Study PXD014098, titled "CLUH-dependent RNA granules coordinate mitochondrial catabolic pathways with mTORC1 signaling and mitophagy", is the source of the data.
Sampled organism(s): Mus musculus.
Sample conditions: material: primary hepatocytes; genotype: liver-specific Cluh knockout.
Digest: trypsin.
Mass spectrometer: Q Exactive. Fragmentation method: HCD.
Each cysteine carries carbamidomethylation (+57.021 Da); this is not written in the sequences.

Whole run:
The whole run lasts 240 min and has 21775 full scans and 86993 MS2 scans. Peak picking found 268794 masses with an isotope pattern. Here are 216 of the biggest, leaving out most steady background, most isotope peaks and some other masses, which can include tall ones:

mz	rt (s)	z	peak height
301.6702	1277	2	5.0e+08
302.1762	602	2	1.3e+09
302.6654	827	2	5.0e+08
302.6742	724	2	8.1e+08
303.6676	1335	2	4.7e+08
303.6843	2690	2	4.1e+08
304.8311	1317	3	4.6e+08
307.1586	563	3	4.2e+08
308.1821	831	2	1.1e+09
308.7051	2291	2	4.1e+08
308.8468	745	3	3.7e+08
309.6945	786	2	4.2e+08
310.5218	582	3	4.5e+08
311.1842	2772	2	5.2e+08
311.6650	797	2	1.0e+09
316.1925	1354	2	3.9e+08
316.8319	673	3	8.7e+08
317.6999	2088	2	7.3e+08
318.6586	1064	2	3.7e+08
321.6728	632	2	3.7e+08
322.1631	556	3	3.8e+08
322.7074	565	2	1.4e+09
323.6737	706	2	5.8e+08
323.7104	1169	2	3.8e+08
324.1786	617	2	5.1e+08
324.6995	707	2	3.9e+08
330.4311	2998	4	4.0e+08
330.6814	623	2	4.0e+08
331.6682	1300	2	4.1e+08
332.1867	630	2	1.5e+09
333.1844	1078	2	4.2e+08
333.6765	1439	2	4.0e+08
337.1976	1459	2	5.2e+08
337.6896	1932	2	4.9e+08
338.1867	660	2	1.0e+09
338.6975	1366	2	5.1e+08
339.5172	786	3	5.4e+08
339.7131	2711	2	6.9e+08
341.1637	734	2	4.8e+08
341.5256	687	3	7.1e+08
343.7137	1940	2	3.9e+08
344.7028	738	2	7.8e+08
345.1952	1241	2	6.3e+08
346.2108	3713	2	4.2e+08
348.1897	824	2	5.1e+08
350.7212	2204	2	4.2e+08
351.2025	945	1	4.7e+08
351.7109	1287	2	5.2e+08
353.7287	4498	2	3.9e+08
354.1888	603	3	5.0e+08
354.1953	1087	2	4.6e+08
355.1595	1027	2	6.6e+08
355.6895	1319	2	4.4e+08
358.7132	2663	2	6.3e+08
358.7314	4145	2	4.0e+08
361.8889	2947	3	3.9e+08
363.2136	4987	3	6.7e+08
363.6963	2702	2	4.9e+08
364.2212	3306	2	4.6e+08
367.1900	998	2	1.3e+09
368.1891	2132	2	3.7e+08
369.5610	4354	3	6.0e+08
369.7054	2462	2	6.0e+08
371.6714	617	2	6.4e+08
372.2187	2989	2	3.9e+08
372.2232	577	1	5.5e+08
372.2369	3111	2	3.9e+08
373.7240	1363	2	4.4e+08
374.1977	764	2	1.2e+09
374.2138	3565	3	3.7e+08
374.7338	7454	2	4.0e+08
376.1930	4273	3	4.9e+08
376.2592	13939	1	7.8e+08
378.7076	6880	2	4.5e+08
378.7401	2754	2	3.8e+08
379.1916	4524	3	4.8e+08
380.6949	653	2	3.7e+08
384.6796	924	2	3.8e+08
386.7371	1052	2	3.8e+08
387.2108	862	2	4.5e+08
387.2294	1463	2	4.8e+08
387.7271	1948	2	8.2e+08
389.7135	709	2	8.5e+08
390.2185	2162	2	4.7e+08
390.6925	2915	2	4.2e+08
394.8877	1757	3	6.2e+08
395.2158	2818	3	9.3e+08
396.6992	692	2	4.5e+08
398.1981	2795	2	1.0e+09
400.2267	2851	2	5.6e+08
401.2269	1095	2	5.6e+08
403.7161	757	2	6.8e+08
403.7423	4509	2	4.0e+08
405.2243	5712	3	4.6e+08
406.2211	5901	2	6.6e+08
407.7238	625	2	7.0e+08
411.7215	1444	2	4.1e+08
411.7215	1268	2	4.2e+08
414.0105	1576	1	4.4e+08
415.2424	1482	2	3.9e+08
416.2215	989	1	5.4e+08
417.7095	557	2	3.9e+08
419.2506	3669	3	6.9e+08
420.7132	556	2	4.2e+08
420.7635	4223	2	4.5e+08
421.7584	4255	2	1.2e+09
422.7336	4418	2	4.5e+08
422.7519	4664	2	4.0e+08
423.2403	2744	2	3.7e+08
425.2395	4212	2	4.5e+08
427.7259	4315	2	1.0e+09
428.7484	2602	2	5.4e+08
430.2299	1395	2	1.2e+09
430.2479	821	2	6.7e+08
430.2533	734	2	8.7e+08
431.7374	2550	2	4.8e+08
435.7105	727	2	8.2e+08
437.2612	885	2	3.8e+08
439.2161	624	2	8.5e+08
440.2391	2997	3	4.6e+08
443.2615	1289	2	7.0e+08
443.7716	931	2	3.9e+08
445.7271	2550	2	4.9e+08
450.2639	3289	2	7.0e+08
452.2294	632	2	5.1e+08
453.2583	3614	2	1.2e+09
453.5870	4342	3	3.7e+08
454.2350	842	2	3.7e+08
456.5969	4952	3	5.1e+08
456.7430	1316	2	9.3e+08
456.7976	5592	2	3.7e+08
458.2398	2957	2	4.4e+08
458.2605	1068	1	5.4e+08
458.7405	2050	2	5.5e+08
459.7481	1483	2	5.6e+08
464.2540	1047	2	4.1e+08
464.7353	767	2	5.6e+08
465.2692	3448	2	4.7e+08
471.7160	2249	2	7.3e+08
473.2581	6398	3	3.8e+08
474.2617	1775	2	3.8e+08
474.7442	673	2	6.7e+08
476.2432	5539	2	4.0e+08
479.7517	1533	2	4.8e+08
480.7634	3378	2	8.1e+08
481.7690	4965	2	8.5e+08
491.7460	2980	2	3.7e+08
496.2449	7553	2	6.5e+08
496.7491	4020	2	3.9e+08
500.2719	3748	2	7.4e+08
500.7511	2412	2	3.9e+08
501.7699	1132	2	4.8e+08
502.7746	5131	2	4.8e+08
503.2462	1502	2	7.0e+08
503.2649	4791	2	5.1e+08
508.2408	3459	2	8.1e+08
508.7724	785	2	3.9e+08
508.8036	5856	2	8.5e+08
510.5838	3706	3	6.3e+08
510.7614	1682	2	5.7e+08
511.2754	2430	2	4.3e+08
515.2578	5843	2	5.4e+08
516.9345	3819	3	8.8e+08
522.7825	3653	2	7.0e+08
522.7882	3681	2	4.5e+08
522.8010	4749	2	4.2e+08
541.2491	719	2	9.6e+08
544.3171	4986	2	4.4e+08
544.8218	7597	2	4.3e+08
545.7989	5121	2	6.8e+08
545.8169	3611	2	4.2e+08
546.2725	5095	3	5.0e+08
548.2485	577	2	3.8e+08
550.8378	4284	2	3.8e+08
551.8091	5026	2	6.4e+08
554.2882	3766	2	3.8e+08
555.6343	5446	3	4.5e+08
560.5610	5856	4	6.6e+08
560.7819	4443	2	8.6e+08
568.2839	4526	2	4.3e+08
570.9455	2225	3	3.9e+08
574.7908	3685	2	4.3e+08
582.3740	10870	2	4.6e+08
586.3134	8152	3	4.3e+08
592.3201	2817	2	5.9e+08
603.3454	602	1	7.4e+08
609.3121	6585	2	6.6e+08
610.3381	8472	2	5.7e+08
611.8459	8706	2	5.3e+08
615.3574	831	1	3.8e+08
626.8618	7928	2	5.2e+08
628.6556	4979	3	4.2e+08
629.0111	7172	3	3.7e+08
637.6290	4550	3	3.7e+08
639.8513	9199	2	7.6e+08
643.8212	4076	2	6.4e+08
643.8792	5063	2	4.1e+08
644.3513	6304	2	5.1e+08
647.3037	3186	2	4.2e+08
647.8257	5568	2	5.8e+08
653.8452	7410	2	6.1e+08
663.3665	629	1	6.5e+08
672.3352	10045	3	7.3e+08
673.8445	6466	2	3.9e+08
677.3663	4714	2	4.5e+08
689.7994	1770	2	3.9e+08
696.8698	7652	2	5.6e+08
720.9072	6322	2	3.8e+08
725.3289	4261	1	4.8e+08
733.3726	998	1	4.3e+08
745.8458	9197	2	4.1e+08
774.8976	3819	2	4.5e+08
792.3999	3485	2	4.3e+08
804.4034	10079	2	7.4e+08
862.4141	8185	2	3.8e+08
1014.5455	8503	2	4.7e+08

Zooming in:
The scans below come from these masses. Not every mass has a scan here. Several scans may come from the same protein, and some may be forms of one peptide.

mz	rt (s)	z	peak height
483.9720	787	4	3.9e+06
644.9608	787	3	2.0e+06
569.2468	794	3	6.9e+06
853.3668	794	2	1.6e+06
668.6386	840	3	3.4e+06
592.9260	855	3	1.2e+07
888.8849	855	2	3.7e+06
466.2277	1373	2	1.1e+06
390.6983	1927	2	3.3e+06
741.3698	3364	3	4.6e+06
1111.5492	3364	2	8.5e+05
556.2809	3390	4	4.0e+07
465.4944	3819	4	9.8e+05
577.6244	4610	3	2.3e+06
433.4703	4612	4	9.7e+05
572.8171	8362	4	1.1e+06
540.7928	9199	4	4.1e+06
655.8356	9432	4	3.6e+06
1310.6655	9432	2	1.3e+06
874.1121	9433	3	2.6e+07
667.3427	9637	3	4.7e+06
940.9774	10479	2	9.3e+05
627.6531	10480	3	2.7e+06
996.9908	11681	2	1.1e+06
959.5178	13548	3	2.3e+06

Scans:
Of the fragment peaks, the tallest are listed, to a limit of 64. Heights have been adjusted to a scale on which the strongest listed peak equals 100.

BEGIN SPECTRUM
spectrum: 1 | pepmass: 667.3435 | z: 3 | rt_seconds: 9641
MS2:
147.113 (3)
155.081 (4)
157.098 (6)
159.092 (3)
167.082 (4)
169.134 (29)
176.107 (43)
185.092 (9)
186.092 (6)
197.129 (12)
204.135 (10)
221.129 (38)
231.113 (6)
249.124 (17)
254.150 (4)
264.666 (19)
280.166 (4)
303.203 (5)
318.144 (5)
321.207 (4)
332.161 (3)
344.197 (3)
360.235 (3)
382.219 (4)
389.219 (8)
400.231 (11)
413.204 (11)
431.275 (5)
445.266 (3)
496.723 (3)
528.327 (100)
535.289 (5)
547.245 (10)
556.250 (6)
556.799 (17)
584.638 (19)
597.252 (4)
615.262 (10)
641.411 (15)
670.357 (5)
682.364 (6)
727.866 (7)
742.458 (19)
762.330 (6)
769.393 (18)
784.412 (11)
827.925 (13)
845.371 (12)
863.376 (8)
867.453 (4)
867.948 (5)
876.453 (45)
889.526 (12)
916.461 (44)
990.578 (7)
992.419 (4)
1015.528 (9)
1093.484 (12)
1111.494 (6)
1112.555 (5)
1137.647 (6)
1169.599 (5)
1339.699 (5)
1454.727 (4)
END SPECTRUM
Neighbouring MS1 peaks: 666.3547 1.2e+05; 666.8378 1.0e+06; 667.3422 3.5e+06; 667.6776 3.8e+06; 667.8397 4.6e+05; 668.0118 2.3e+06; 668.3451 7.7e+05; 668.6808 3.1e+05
First choice: not identified
Some peaks fit a peptide that may have been co-isolated: YGPVFSFTMVGK, 2+, precursor 666.84. Ions: y1 147.113, y2 204.135, y3 303.203, b3 318.144, y5 535.289, y6 682.364, y7 769.393, y8 916.461, y9 1015.528, y11 1169.599

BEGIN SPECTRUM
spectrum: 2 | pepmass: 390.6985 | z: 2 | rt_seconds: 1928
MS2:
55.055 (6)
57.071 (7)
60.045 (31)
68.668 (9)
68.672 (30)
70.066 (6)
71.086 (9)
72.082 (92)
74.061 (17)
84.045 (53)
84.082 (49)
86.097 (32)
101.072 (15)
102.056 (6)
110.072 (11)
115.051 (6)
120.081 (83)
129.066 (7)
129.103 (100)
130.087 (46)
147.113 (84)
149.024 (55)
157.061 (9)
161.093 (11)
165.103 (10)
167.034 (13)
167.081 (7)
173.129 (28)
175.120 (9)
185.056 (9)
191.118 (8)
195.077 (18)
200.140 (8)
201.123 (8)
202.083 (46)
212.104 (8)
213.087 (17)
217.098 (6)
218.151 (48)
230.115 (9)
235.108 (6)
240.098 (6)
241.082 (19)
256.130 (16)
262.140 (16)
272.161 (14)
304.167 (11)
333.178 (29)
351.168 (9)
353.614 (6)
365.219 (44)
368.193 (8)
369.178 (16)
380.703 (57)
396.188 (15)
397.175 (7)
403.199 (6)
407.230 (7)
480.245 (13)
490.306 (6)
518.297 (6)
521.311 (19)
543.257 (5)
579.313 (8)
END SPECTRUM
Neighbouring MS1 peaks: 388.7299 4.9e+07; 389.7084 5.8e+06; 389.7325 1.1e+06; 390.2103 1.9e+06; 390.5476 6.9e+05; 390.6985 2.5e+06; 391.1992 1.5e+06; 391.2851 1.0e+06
First choice: SNVFADK (prob. 95%)
From: Nucleolar protein 14 (Nop14, Q8R3N1)
Identified fragments: {"129.103": "y1-18", "72.082": "imm(V)", "147.113": "y1", "120.081": "imm(F)", "84.082": "imm(K-17)", "130.087": "y1-17", "202.083": "b2", "60.045": "a1", "333.178": "y3", "262.140": "y2", "480.245": "y4", "185.056": "b2-17", "579.313": "y5"}

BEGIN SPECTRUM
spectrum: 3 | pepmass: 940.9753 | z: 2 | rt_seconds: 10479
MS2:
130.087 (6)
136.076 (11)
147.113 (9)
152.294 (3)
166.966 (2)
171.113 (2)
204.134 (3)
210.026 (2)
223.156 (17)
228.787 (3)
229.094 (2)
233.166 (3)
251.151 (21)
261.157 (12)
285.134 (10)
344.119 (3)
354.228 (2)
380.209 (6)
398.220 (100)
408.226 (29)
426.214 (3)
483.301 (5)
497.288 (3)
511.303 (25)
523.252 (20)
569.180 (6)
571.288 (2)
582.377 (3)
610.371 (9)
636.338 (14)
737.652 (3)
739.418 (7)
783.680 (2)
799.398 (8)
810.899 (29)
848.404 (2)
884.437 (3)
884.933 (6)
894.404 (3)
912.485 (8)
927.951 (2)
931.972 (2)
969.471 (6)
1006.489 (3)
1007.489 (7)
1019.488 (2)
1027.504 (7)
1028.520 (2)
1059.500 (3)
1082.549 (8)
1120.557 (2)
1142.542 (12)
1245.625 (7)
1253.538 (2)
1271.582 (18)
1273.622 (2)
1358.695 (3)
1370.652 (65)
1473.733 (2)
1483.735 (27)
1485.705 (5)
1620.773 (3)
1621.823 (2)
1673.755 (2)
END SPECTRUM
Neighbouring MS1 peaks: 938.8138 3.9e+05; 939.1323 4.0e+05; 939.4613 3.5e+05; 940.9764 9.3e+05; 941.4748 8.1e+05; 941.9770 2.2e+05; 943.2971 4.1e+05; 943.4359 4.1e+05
First choice: IFHIVEDDLYIDFGGK (prob. 99%)
From: Small ribosomal subunit protein bS1m (Mrps28, Q9CY16)
Identified fragments: {"398.220": "b3", "1370.652": "y12", "408.226": "y4", "810.899": "b13^2", "1483.735": "y13", "511.303": "b4", "251.151": "internal HI", "523.252": "y5", "1271.582": "y11", "223.156": "internal HI-28", "636.338": "y6", "1142.542": "y10", "261.157": "b2", "136.076": "imm(Y)", "285.134": "internal FH", "610.371": "b5", "147.113": "y1", "799.398": "y7", "1082.549": "b9", "912.485": "y8", "1245.625": "b10", "1027.504": "y9", "739.418": "b6", "884.933": "y15^2 M+1", "969.471": "b8", "380.209": "b3-18", "130.087": "y1-17", "884.437": "y15^2", "1358.695": "b11", "1620.773": "b13", "204.134": "y2", "233.166": "a2", "497.288": "internal FHIV", "582.377": "a5", "1473.733": "b12", "931.972": "p-18^2"}

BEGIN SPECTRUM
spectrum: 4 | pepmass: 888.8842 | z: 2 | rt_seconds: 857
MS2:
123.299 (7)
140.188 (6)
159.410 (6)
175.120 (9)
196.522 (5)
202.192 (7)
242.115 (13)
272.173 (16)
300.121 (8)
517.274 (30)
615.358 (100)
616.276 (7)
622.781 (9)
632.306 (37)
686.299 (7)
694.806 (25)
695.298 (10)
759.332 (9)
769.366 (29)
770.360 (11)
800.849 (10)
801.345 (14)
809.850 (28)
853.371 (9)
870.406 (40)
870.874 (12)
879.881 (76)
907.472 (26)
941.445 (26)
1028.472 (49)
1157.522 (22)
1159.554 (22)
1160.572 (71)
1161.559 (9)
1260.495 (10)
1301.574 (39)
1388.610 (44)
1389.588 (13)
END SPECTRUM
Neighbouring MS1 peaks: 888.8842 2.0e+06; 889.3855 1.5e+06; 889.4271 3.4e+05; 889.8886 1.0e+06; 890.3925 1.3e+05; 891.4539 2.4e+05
First choice: ASTESGSESATHDSSAPR (prob. 99%)
From: Small ribosomal subunit protein bS1m (Mrps28, Q9CY16)
Identified fragments: {"879.881": "p-18^2", "1028.472": "y10", "1388.610": "y14", "870.406": "y8", "1301.574": "y13", "632.306": "y6", "517.274": "y5", "769.366": "y7", "809.850": "y16^2", "941.445": "y9", "694.806": "y14^2", "1157.522": "y11", "272.173": "y2", "801.345": "y16-17^2", "242.115": "b3-18", "800.849": "y16-18^2", "1260.495": "b13", "853.371": "y17^2", "175.120": "y1", "759.332": "y15^2", "622.781": "y12^2", "686.299": "y14-17^2"}

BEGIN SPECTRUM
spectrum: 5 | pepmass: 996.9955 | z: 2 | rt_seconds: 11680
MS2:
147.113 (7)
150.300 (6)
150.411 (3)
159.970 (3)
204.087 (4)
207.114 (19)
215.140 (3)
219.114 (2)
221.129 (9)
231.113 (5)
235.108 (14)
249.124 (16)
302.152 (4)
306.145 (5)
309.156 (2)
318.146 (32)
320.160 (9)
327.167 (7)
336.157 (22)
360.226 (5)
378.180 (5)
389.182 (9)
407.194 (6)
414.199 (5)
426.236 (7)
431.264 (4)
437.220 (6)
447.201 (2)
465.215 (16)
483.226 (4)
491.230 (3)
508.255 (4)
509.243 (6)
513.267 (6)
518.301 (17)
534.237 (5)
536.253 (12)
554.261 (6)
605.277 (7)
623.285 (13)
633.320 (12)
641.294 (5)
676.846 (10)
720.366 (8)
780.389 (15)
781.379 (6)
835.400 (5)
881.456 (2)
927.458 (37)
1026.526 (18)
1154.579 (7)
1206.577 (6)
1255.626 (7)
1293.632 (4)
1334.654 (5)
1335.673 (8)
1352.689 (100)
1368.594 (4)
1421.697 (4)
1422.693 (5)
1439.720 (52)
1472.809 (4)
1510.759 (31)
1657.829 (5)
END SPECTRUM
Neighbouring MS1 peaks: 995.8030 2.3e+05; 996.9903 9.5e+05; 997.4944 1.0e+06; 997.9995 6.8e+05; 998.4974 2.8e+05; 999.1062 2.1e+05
First choice: SFATFSYKTNGGAFPQAAK (prob. 25%); alternatively SFATSFYKTNGGAFPQAAK (prob. 5%); alternatively something else (prob. 70%)
Identified fragments, assuming the first: {"1352.689": "y13", "1439.720": "y14", "318.146": "internal TFS-18", "336.157": "internal TFS", "207.114": "a2", "249.124": "internal TF", "235.108": "b2", "623.285": "b6-18", "536.253": "b5-18", "676.846": "y13^2", "221.129": "internal TF-28", "389.182": "b4-18", "320.160": "internal FAT", "720.366": "y14^2", "1335.673": "y13-17", "147.113": "y1", "554.261": "b5", "407.194": "b4", "641.294": "b6", "231.113": "internal TF-18", "306.145": "b3", "1422.693": "y14-17", "1421.697": "y14-18", "508.255": "b9-18^2", "302.152": "internal FAT-18", "219.114": "internal FA"}

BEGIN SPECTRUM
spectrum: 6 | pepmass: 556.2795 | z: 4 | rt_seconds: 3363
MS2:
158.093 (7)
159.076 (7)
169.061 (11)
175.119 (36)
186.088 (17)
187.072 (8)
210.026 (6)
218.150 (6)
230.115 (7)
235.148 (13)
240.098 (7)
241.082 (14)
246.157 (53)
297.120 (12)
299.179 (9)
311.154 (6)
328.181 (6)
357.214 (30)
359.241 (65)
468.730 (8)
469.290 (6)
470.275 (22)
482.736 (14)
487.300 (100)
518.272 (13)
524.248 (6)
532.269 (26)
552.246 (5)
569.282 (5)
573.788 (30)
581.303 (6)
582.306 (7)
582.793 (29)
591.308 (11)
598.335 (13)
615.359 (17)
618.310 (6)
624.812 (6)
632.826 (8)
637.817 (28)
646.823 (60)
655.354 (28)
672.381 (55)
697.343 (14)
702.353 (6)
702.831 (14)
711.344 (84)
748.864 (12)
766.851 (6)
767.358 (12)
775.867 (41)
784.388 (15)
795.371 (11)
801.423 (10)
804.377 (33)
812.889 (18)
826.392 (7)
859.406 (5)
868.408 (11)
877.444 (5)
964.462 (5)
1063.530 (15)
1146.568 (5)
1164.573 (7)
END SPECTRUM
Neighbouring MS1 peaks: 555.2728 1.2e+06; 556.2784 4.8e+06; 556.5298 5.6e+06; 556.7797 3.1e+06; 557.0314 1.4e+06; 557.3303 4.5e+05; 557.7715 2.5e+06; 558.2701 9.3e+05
First choice: ADLDHQRQVTQEEGQQLAR (prob. 99%)
From: Ras-related protein R-Ras2 (Rras2, P62071)
Identified fragments: {"487.300": "y4", "711.344": "b12^2", "359.241": "y3", "646.823": "b11^2", "672.381": "y6", "246.157": "y2", "775.867": "b13^2", "175.119": "y1", "804.377": "b14^2", "573.788": "b10-18^2", "582.793": "b10^2", "637.817": "b11-18^2", "655.354": "y6-17", "532.269": "b9^2", "470.275": "y4-17", "186.088": "internal GQ", "615.359": "y5", "1063.530": "b9", "482.736": "b8^2", "702.831": "b12-17^2", "598.335": "y5-17", "767.358": "b13-17^2", "868.408": "b15^2", "795.371": "b14-18^2", "169.061": "b2-18", "801.423": "y7", "187.072": "b2", "159.076": "a2", "1164.573": "b10", "158.093": "y1-17", "230.115": "internal TQ", "469.290": "y4-18", "328.181": "y6-17^2", "524.248": "a5", "964.462": "b8", "859.406": "b15-18^2", "1146.568": "b10-18", "552.246": "b5"}

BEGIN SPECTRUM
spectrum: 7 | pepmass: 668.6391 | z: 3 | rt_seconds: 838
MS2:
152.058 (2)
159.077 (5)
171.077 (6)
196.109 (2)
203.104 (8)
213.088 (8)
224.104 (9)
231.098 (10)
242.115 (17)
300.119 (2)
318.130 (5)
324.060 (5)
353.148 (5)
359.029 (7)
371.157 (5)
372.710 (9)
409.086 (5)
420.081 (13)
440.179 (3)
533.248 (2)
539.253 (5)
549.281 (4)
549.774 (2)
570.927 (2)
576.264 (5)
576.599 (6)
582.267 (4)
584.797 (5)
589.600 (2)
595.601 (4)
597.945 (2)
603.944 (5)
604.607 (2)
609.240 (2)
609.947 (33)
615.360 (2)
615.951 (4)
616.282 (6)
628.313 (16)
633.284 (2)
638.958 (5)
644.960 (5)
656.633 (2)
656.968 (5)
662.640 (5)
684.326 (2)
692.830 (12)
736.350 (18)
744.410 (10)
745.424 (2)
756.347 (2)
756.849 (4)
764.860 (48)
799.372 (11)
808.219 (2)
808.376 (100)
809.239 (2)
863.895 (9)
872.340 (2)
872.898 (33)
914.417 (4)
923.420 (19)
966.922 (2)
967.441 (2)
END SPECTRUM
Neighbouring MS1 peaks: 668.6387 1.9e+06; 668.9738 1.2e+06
Against scan 4, this peptide measures about 227.14 Da heavier. Moved by the same mass, divided by the ion's charge: scan 4's y5 to 744.410 (y7 here), y12^2 to 736.350 (y14^2 here), y14^2 to 808.376 (y16^2 here), y15^2 to 872.898 (y17^2 here), y16^2 to 923.420 (y18^2 here).
First choice: ASTESGSESATHDSSAPRAR (prob. 99%)
From: Small ribosomal subunit protein bS1m (Mrps28, Q9CY16)
Identified fragments: {"808.376": "y16^2", "764.860": "y15^2", "872.898": "y17^2", "923.420": "y18^2", "736.350": "y14^2", "242.115": "b3-18", "628.313": "y12^2", "692.830": "y13^2", "799.372": "y16-18^2", "231.098": "internal TE", "744.410": "y7", "372.710": "y7^2", "863.895": "y17-18^2", "203.104": "internal TE-28", "213.088": "internal TE-18", "616.282": "y18^3 M+1", "159.077": "b2", "318.130": "internal STE", "662.640": "p-18^3", "371.157": "b4-18", "584.797": "y11^2", "644.960": "y19^3", "549.281": "y10^2", "582.267": "y17^3", "914.417": "y18-18^2", "615.951": "y18^3", "300.119": "internal STE-18", "756.347": "y15-17^2", "684.326": "y13-17^2"}

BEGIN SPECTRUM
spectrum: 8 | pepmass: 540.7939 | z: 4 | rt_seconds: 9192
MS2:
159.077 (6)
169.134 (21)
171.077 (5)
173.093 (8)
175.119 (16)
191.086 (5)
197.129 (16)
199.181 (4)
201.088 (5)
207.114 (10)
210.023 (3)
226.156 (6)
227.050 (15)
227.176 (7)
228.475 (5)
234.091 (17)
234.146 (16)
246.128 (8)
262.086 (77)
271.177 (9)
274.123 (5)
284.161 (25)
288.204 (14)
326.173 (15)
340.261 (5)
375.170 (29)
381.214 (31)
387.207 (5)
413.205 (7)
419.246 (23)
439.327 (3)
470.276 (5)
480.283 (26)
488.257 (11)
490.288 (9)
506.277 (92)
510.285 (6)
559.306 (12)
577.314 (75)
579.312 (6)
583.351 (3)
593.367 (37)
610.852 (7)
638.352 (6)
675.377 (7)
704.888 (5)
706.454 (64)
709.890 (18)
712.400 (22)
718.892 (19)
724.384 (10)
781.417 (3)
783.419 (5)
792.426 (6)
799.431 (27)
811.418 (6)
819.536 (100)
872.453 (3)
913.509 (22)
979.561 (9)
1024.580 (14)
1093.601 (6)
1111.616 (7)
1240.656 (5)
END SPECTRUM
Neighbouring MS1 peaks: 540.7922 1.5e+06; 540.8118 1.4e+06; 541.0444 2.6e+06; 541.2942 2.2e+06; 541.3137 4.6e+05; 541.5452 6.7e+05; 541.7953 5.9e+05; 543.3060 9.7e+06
First choice: AELRLESPKPVESFASMLR (prob. 99%)
From: Small ribosomal subunit protein bS1m (Mrps28, Q9CY16)
Identified fragments: {"506.277": "y4", "577.314": "y5", "799.431": "b7", "419.246": "y3", "712.400": "b6", "718.892": "b13^2", "709.890": "b13-18^2", "175.119": "y1", "326.173": "internal PVE", "1024.580": "b9", "288.204": "y2", "559.306": "y5-18", "724.384": "y6", "271.177": "y2-17", "173.093": "a2", "675.377": "b12^2", "413.205": "internal PVES", "610.852": "b11^2", "792.426": "b14^2", "638.352": "internal PKPVES", "811.418": "y7", "201.088": "b2", "783.419": "b14-18^2", "470.276": "b4", "781.417": "b7-18"}

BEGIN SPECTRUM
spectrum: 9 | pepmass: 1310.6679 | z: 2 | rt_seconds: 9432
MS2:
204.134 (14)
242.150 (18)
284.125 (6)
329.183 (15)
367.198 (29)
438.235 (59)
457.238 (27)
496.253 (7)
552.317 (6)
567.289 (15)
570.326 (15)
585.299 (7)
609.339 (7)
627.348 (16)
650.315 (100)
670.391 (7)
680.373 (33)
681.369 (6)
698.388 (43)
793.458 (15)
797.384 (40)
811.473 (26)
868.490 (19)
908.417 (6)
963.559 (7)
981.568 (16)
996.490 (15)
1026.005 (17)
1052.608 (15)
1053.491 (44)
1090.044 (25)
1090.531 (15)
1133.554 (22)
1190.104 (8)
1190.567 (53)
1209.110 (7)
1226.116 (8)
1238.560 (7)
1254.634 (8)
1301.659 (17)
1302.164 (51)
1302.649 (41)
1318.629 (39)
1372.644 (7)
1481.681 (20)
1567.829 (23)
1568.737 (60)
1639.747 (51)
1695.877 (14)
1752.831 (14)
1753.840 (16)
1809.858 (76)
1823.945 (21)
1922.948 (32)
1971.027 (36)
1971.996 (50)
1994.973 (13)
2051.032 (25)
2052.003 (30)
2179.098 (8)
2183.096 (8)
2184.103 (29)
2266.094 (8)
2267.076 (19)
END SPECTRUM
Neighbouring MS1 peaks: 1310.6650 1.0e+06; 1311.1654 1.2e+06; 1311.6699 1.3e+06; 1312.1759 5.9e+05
First choice: LGALSGAGALGLASYGAHGAQFPDAYGK (prob. 99%)
From: Transmembrane protein 256 (Tmem256, Q5F285)
Identified fragments: {"650.315": "y6", "1809.858": "y18", "1568.737": "y15", "438.235": "y4", "1190.567": "y11", "1639.747": "y16", "1302.164": "p-17^2", "1053.491": "y10", "698.388": "b9", "797.384": "y7", "1318.629": "y13", "1971.027": "b22", "680.373": "b9-18", "1922.948": "y19", "367.198": "y3", "811.473": "b10", "1090.044": "y23^2", "2051.032": "y21", "1567.829": "b18", "1133.554": "y24^2", "1823.945": "b21", "1481.681": "y14", "868.490": "b11", "242.150": "b3", "1026.005": "y21^2", "1301.659": "p-18^2", "1753.840": "y17 M+1", "627.348": "b8", "981.568": "b12", "1052.608": "b13", "793.458": "b10-18", "996.490": "y9", "570.326": "b7", "329.183": "internal GALS", "1695.877": "b20", "1752.831": "y17", "204.134": "y2", "1190.104": "y25^2", "2179.098": "y23", "2183.096": "b24", "2266.094": "y24", "963.559": "b12-18", "670.391": "a9", "1209.110": "b26^2", "609.339": "b8-18", "552.317": "b7-18", "284.125": "internal PDA", "908.417": "y8-17"}

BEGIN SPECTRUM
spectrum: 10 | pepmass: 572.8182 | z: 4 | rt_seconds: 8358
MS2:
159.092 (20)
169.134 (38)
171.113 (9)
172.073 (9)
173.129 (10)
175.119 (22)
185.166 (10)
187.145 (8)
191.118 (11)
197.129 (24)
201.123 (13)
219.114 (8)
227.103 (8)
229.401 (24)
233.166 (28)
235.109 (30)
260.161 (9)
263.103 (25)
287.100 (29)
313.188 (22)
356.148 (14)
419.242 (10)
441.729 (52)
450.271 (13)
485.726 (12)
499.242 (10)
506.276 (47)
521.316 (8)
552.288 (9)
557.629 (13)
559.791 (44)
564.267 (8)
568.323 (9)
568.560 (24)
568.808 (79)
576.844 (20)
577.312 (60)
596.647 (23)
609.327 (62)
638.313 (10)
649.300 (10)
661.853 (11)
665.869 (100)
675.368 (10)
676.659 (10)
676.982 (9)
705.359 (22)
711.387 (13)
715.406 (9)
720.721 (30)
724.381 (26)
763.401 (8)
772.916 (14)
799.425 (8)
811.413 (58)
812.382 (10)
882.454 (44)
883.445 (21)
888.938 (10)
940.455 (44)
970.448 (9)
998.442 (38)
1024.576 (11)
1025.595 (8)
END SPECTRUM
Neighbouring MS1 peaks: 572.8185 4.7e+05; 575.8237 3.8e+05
Compared with scan 8, this peptide measures about 128.10 Da heavier. Recurring here: that scan's y1, y3, y4, y5, y6 and y7.
First choice: KAELRLESPKPVESFASMLR (prob. 99%)
From: Small ribosomal subunit protein bS1m (Mrps28, Q9CY16)
Identified fragments: {"577.312": "y5", "811.413": "y7", "506.276": "y4", "559.791": "y10-18^2", "940.455": "y8", "720.721": "y19^3", "724.381": "y6", "568.560": "p-17^4", "175.119": "y1", "313.188": "internal SPK", "576.844": "b10^2", "450.271": "b12^3", "1024.576": "b9", "419.242": "y3"}

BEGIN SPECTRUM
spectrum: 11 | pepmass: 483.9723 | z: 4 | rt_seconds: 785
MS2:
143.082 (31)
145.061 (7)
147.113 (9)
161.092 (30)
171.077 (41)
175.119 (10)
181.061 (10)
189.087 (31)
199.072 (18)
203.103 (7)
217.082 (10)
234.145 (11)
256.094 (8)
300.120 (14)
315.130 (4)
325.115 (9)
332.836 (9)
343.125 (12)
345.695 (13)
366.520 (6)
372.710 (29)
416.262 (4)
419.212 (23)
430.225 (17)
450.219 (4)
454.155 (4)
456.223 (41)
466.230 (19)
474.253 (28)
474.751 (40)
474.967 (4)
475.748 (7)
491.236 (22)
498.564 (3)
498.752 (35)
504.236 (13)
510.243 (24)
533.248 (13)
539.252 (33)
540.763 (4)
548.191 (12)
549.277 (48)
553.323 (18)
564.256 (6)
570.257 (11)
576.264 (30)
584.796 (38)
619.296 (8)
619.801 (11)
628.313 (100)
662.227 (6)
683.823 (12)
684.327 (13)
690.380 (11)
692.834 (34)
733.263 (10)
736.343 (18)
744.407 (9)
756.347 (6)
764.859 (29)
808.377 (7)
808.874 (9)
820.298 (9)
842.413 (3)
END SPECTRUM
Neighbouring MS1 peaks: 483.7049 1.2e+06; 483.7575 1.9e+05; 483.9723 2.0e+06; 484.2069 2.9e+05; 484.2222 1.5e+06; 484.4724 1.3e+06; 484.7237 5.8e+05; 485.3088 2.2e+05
Relative to scan 7, this peptide measures about 71.04 Da lighter. Shared peaks include that scan's y7^2, y10^2, y11^2, y12^2, y13^2, y14^2, y15^2 and y16^2.
First choice: STESGSESATHDSSAPRAR (prob. 99%)
From: Small ribosomal subunit protein bS1m (Mrps28, Q9CY16)
Identified fragments: {"628.313": "y12^2", "549.277": "y10^2", "171.077": "b2-18", "584.796": "y11^2", "498.752": "y9^2", "692.834": "y13^2", "539.252": "y16^3", "189.087": "b2", "161.092": "a2", "372.710": "y7^2", "764.859": "y15^2", "510.243": "y15^3", "419.212": "y12^3", "491.236": "y14^3", "736.343": "y14^2", "553.323": "y5-17", "199.072": "internal ES-18", "430.225": "y8^2", "300.120": "b3-18", "684.327": "y13-17^2", "683.823": "y13-18^2", "619.801": "y12-17^2", "175.119": "y1", "217.082": "internal ES", "808.874": "y16^2 M+1", "332.836": "y9^3", "744.407": "y7", "145.061": "internal SG", "808.377": "y16^2", "366.520": "y10^3", "756.347": "y15-17^2", "540.763": "y10-17^2", "842.413": "y8-17"}

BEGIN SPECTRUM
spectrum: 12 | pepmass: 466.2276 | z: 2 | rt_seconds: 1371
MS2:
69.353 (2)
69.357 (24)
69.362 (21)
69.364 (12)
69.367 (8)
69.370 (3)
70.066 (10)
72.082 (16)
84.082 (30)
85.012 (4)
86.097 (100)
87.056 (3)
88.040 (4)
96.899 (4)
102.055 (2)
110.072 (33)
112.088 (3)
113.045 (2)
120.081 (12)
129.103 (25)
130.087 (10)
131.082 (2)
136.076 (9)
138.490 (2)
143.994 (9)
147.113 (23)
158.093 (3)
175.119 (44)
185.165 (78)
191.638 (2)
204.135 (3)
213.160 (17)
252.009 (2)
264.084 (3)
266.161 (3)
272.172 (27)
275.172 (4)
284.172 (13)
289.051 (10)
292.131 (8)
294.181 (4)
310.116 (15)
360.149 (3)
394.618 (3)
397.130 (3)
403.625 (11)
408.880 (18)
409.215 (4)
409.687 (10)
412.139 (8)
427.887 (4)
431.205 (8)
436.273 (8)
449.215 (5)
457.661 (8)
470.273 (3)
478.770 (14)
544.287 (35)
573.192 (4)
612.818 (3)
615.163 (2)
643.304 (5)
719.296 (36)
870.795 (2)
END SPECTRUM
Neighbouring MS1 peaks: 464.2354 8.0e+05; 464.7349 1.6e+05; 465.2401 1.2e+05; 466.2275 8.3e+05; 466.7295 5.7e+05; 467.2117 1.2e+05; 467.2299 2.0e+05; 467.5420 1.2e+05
First choice: VIQCM[Oxidation]HK (prob. 40%); alternatively something else (prob. 60%)
From: A disintegrin and metalloproteinase with thrombospondin motifs 19 (Adamts19, P59509), if the peptide is right
Identified fragments: {"86.097": "imm(L/I)", "185.165": "a2", "719.296": "y5", "110.072": "imm(H)", "84.082": "imm(K-17)", "129.103": "y1-18", "147.113": "y1", "213.160": "b2", "72.082": "imm(V)", "284.172": "y2", "130.087": "y1-17", "431.205": "y3", "573.192": "internal QCM[Oxidation]H", "266.161": "y2-18", "360.149": "y5^2"}

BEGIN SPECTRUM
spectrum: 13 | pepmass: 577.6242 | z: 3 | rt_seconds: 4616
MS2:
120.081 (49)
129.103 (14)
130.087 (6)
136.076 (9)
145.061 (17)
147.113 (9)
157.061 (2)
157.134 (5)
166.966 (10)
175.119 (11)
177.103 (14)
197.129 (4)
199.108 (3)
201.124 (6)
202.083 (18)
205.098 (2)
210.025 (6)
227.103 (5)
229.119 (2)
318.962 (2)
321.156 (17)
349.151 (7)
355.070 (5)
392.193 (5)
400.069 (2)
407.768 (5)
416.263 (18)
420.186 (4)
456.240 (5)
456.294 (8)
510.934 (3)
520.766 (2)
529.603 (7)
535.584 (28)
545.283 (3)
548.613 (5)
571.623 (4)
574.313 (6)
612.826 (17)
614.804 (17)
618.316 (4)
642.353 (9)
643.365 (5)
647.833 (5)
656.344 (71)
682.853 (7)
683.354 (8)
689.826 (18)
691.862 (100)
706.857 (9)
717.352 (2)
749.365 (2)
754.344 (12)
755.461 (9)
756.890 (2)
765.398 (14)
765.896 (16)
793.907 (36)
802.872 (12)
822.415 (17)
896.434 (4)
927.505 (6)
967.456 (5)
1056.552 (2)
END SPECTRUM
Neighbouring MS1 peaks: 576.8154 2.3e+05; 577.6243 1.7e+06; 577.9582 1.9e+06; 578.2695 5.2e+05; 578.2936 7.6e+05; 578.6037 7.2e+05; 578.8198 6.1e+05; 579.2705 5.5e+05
First choice: SGGFASALERHSDLQR (prob. 99%)
From: Small ribosomal subunit protein bS1m (Mrps28, Q9CY16)
Identified fragments: {"691.862": "y12^2", "656.344": "y11^2", "120.081": "imm(F)", "793.907": "y14^2", "202.083": "b3", "416.263": "y3", "321.156": "a4", "822.415": "y15^2", "612.826": "y10^2", "145.061": "b2", "765.896": "y13^2 M+1", "177.103": "internal GF-28", "765.398": "y13^2", "175.119": "y1", "683.354": "y12-17^2", "529.603": "y14^3", "682.853": "y12-18^2", "349.151": "b4", "201.124": "internal DL-28", "548.613": "y15^3", "647.833": "y11-17^2", "392.193": "a5", "571.623": "p-18^3", "618.316": "y5", "420.186": "b5", "229.119": "internal DL", "205.098": "internal GF", "520.766": "y8^2", "756.890": "y13-17^2"}

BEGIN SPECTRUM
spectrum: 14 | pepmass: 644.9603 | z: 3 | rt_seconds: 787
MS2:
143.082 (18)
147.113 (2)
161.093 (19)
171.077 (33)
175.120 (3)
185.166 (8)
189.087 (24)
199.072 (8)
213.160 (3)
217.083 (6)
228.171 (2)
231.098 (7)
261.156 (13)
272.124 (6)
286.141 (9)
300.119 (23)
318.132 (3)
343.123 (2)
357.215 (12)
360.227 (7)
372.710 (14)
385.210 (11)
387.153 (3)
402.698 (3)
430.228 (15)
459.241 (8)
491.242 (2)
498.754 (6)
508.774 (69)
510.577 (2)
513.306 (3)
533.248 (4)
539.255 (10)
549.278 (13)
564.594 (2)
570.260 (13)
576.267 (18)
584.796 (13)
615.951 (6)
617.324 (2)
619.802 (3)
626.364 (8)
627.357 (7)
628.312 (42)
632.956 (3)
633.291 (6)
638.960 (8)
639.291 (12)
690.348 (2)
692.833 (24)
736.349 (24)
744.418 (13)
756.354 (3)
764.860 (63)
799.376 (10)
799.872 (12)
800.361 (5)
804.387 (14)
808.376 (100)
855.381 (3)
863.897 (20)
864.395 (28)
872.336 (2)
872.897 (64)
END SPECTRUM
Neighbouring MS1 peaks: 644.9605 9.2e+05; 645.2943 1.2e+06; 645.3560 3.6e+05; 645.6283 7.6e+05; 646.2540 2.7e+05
Same neutral mass as scan 11, in a different charge state and at about the same time. Shared peaks include scan 11's y10^2, y11^2, y12^2, y13^2, y14^2, y15^2, y16^2 and y16^3.
First choice: STESGSESATHDSSAPRAR (prob. 99%)
From: Small ribosomal subunit protein bS1m (Mrps28, Q9CY16)
Identified fragments: {"808.376": "y16^2", "872.897": "y17^2", "764.860": "y15^2", "628.312": "y12^2", "171.077": "b2-18", "864.395": "y17-18^2 M+1", "736.349": "y14^2", "189.087": "b2", "692.833": "y13^2", "300.119": "b3-18", "863.897": "y17-18^2", "161.093": "a2", "430.228": "y8^2", "372.710": "y7^2", "549.278": "y10^2", "584.796": "y11^2", "744.418": "y7", "799.872": "y16-17^2", "639.291": "p-17^3", "799.376": "y16-18^2", "539.255": "y16^3", "199.072": "internal ES-18", "638.960": "p-18^3", "231.098": "internal TE", "498.754": "y9^2", "615.951": "y18^3", "217.083": "internal ES", "175.120": "y1", "756.354": "y15-17^2", "387.153": "b4-18", "619.802": "y12-17^2", "318.132": "b3"}

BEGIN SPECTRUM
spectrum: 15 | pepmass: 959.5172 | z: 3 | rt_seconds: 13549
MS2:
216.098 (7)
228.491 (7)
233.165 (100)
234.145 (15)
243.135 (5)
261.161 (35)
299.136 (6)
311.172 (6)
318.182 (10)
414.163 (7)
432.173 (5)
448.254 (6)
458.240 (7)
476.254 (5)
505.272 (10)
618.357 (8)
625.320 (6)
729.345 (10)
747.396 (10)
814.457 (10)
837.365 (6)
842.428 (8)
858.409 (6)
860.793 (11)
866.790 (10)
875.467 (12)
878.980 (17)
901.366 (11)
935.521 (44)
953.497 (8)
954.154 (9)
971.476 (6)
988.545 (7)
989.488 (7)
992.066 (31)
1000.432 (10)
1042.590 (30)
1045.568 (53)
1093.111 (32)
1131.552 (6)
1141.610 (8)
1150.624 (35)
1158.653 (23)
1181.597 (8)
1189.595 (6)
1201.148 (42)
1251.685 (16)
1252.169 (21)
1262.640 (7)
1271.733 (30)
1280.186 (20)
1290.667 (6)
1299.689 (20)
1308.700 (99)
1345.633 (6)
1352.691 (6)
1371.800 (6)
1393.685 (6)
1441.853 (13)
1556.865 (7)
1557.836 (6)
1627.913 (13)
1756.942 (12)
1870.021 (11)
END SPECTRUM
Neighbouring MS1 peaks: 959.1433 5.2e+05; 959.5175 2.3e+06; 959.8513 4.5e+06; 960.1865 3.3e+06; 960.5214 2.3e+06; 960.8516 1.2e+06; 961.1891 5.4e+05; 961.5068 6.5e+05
First choice: FLGGTTDTTILEADAVLLGLQEIRDSK (prob. 99%)
From: Small ribosomal subunit protein bS1m (Mrps28, Q9CY16)
Identified fragments: {"233.165": "a2", "1308.700": "y25^2", "1045.568": "y9", "935.521": "y17^2", "1201.148": "y22^2", "261.161": "b2", "1150.624": "y21^2", "1093.111": "y20^2", "992.066": "y18^2", "1271.733": "y11", "1042.590": "y19^2", "1158.653": "y10", "1299.689": "y25-18^2", "1280.186": "y24^2", "878.980": "y16^2", "1251.685": "y23^2", "234.145": "y2", "1441.853": "y13", "1627.913": "y15", "1756.942": "y16", "875.467": "y7", "1870.021": "y17", "318.182": "b3", "747.396": "y6", "814.457": "y15^2", "505.272": "y4", "1141.610": "y10-17", "618.357": "y5", "953.497": "p-18^3", "988.545": "y8", "216.098": "internal GGT", "989.488": "b10-18", "458.240": "b5-18", "1556.865": "y14", "448.254": "a5", "476.254": "b5", "243.135": "internal LE"}

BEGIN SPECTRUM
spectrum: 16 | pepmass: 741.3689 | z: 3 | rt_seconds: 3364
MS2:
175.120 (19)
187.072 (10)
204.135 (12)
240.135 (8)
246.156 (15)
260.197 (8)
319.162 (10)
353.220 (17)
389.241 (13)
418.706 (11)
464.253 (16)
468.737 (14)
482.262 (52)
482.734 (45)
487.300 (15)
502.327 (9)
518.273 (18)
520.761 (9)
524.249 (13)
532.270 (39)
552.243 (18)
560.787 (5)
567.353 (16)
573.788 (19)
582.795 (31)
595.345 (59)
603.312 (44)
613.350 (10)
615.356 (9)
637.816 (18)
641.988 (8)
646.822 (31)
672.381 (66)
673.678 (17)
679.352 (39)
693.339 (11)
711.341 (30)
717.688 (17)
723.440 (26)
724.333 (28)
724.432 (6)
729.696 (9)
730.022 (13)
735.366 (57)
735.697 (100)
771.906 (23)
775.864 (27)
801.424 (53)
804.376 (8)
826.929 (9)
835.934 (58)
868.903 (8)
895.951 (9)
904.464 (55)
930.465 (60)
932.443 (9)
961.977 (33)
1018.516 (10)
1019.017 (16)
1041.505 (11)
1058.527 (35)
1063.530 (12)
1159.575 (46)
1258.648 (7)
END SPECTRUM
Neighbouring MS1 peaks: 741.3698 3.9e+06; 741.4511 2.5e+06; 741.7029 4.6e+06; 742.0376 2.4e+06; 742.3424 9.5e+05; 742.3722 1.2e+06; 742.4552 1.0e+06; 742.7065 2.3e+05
The same neutral mass as scan 6, at another charge and at about the same time. The peaks in common include that scan's b13^2, b14^2, y1, y2, y4, y5, y6 and y7.
First choice: ADLDHQRQVTQEEGQQLAR (prob. 99%)
From: Ras-related protein R-Ras2 (Rras2, P62071)
Identified fragments: {"735.697": "p-17^3", "672.381": "y6", "930.465": "y8", "835.934": "y14^2", "735.366": "p-18^3", "904.464": "y15^2", "801.424": "y7", "1159.575": "y10", "482.734": "b8^2", "532.270": "b9^2", "679.352": "y17^3", "1058.527": "y9", "961.977": "y16^2", "646.822": "b11^2", "582.795": "b10^2", "711.341": "b12^2", "775.864": "b13^2", "771.906": "y13^2", "175.120": "y1", "573.788": "b10-18^2", "552.243": "b5", "637.816": "b11-18^2", "717.688": "y18^3", "1019.017": "y17^2 M+1", "487.300": "y4", "246.156": "y2", "524.249": "a5", "1063.530": "b9", "418.706": "b7^2", "1041.505": "y9-17", "187.072": "b2", "1018.516": "y17^2", "520.761": "y9-18^2", "895.951": "y15-17^2", "826.929": "y14-18^2", "932.443": "b16^2", "615.356": "y5", "804.376": "b14^2", "1258.648": "y11"}

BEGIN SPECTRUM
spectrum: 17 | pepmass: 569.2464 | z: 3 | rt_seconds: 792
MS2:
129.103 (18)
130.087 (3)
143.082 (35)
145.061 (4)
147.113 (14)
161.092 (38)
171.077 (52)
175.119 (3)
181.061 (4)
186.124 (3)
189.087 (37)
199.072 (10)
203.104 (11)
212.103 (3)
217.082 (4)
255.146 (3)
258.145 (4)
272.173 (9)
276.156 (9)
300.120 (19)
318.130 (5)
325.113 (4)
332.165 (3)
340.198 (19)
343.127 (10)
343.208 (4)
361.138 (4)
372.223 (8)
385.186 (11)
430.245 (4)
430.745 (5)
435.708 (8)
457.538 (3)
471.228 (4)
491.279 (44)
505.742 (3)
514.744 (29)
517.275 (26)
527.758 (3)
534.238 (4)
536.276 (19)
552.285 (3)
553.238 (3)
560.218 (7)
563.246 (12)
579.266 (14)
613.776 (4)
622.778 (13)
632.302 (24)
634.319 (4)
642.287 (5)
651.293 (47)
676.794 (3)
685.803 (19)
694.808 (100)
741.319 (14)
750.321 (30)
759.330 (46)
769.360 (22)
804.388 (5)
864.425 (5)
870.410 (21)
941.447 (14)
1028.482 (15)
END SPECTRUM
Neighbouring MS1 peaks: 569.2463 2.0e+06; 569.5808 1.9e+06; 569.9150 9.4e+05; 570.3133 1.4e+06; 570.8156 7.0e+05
Against scan 4, this peptide measures about 71.04 Da lighter. The peaks in common include that scan's y6, y7, y8, y9, y10, y12^2, y14^2 and y15^2.
First choice: STESGSESATHDSSAPR (prob. 99%)
From: Small ribosomal subunit protein bS1m (Mrps28, Q9CY16)
Identified fragments: {"694.808": "y14^2", "171.077": "b2-18", "651.293": "y13^2", "759.330": "y15^2", "161.092": "a2", "189.087": "b2", "750.321": "y15-18^2", "514.744": "y10^2", "517.275": "y5", "632.302": "y6", "769.360": "y7", "870.410": "y8", "685.803": "y14-18^2", "300.120": "b3-18", "1028.482": "y10", "579.266": "y11^2", "941.447": "y9", "622.778": "y12^2", "563.246": "p-18^3", "385.186": "y7^2", "199.072": "internal ES-18", "272.173": "y2", "435.708": "y8^2", "642.287": "y13-18^2", "318.130": "b3", "343.208": "y3", "613.776": "y12-18^2", "430.245": "y4", "145.061": "internal SG", "471.228": "y9^2", "217.082": "internal ES", "361.138": "internal ESGS", "175.119": "y1", "255.146": "y2-17", "505.742": "y10-18^2"}

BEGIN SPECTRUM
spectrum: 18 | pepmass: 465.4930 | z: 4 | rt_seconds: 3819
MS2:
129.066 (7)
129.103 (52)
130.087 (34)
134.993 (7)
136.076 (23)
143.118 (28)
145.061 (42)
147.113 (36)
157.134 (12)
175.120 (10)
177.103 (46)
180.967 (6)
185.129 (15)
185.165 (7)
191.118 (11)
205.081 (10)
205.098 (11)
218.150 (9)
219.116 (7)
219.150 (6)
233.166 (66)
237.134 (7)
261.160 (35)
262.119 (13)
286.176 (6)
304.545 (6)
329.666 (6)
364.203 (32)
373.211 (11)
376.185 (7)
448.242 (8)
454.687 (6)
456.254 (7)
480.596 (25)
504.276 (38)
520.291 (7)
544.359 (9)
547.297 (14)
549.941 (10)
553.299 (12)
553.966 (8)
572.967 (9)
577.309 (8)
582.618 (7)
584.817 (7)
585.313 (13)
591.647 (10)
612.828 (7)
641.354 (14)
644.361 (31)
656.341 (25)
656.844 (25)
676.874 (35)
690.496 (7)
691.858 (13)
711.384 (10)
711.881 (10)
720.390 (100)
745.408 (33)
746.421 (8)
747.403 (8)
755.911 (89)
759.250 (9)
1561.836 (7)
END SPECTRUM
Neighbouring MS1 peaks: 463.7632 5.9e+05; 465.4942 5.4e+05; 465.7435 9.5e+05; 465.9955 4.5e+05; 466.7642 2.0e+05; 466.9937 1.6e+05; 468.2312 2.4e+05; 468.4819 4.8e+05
Relative to scan 13, this peptide measures about 128.09 Da heavier. Recurring here: scan 13's b2. Shifted by that mass, divided by the ion's charge: that scan's y3 to 544.359 (y4 here), y5 to 746.421 (y6 here), y8^2 to 584.817 (y9^2 here), y10^2 to 676.874 (y11^2 here), y11^2 to 720.390 (y12^2 here).
First choice: SGGFASALERHSDLQRK (prob. 99%)
From: Small ribosomal subunit protein bS1m (Mrps28, Q9CY16)
Identified fragments: {"720.390": "y12^2", "755.911": "y13^2", "129.103": "y1-18", "177.103": "internal GF-28", "145.061": "b2", "504.276": "y13^3", "147.113": "y1", "676.874": "y11^2", "130.087": "y1-17", "480.596": "y12^3", "185.129": "internal AL", "641.354": "y10^2", "262.119": "internal GGF", "157.134": "internal AL-28", "553.299": "y14^3", "205.098": "internal GF", "711.881": "y12-17^2", "711.384": "y12-18^2", "544.359": "y4", "746.421": "y6", "747.403": "y13-17^2", "520.291": "y8^2", "584.817": "y9^2"}

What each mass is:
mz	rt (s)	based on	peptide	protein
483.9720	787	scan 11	STESGSESATHDSSAPRAR	Mrps28
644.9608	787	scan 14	STESGSESATHDSSAPRAR	Mrps28
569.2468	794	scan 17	STESGSESATHDSSAPR	Mrps28
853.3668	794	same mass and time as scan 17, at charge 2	STESGSESATHDSSAPR	Mrps28
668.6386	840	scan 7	ASTESGSESATHDSSAPRAR	Mrps28
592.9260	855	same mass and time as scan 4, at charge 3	ASTESGSESATHDSSAPR	Mrps28
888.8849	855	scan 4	ASTESGSESATHDSSAPR	Mrps28
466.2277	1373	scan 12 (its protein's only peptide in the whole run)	VIQCM[Oxidation]HK (only a guess)	Adamts19, if the peptide is right (rests on one peptide)
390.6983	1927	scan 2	SNVFADK	Nop14
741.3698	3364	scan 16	ADLDHQRQVTQEEGQQLAR	Rras2
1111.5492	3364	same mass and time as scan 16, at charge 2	ADLDHQRQVTQEEGQQLAR	Rras2
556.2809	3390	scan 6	ADLDHQRQVTQEEGQQLAR	Rras2
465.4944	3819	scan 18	SGGFASALERHSDLQRK	Mrps28
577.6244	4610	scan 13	SGGFASALERHSDLQR	Mrps28
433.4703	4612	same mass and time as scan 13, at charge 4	SGGFASALERHSDLQR	Mrps28
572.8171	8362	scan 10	KAELRLESPKPVESFASMLR	Mrps28
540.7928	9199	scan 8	AELRLESPKPVESFASMLR	Mrps28
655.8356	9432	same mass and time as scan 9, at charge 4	LGALSGAGALGLASYGAHGAQFPDAYGK	Tmem256
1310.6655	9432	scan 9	LGALSGAGALGLASYGAHGAQFPDAYGK	Tmem256
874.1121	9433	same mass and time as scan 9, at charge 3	LGALSGAGALGLASYGAHGAQFPDAYGK	Tmem256
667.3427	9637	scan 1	unassigned	-
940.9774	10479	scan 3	IFHIVEDDLYIDFGGK	Mrps28
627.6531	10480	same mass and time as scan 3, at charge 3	IFHIVEDDLYIDFGGK	Mrps28
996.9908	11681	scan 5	SFATFSYKTNGGAFPQAAK (only a guess)	-
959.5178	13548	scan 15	FLGGTTDTTILEADAVLLGLQEIRDSK	Mrps28

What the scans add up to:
- Scans 3, 4, 7, 8, 10, 11, 13, 14, 15, 17 and 18: 10 peptides of Small ribosomal subunit protein bS1m (Mrps28, Q9CY16). These scans cover residues 29-84, 103-118 and 152-178 of its 186 residues.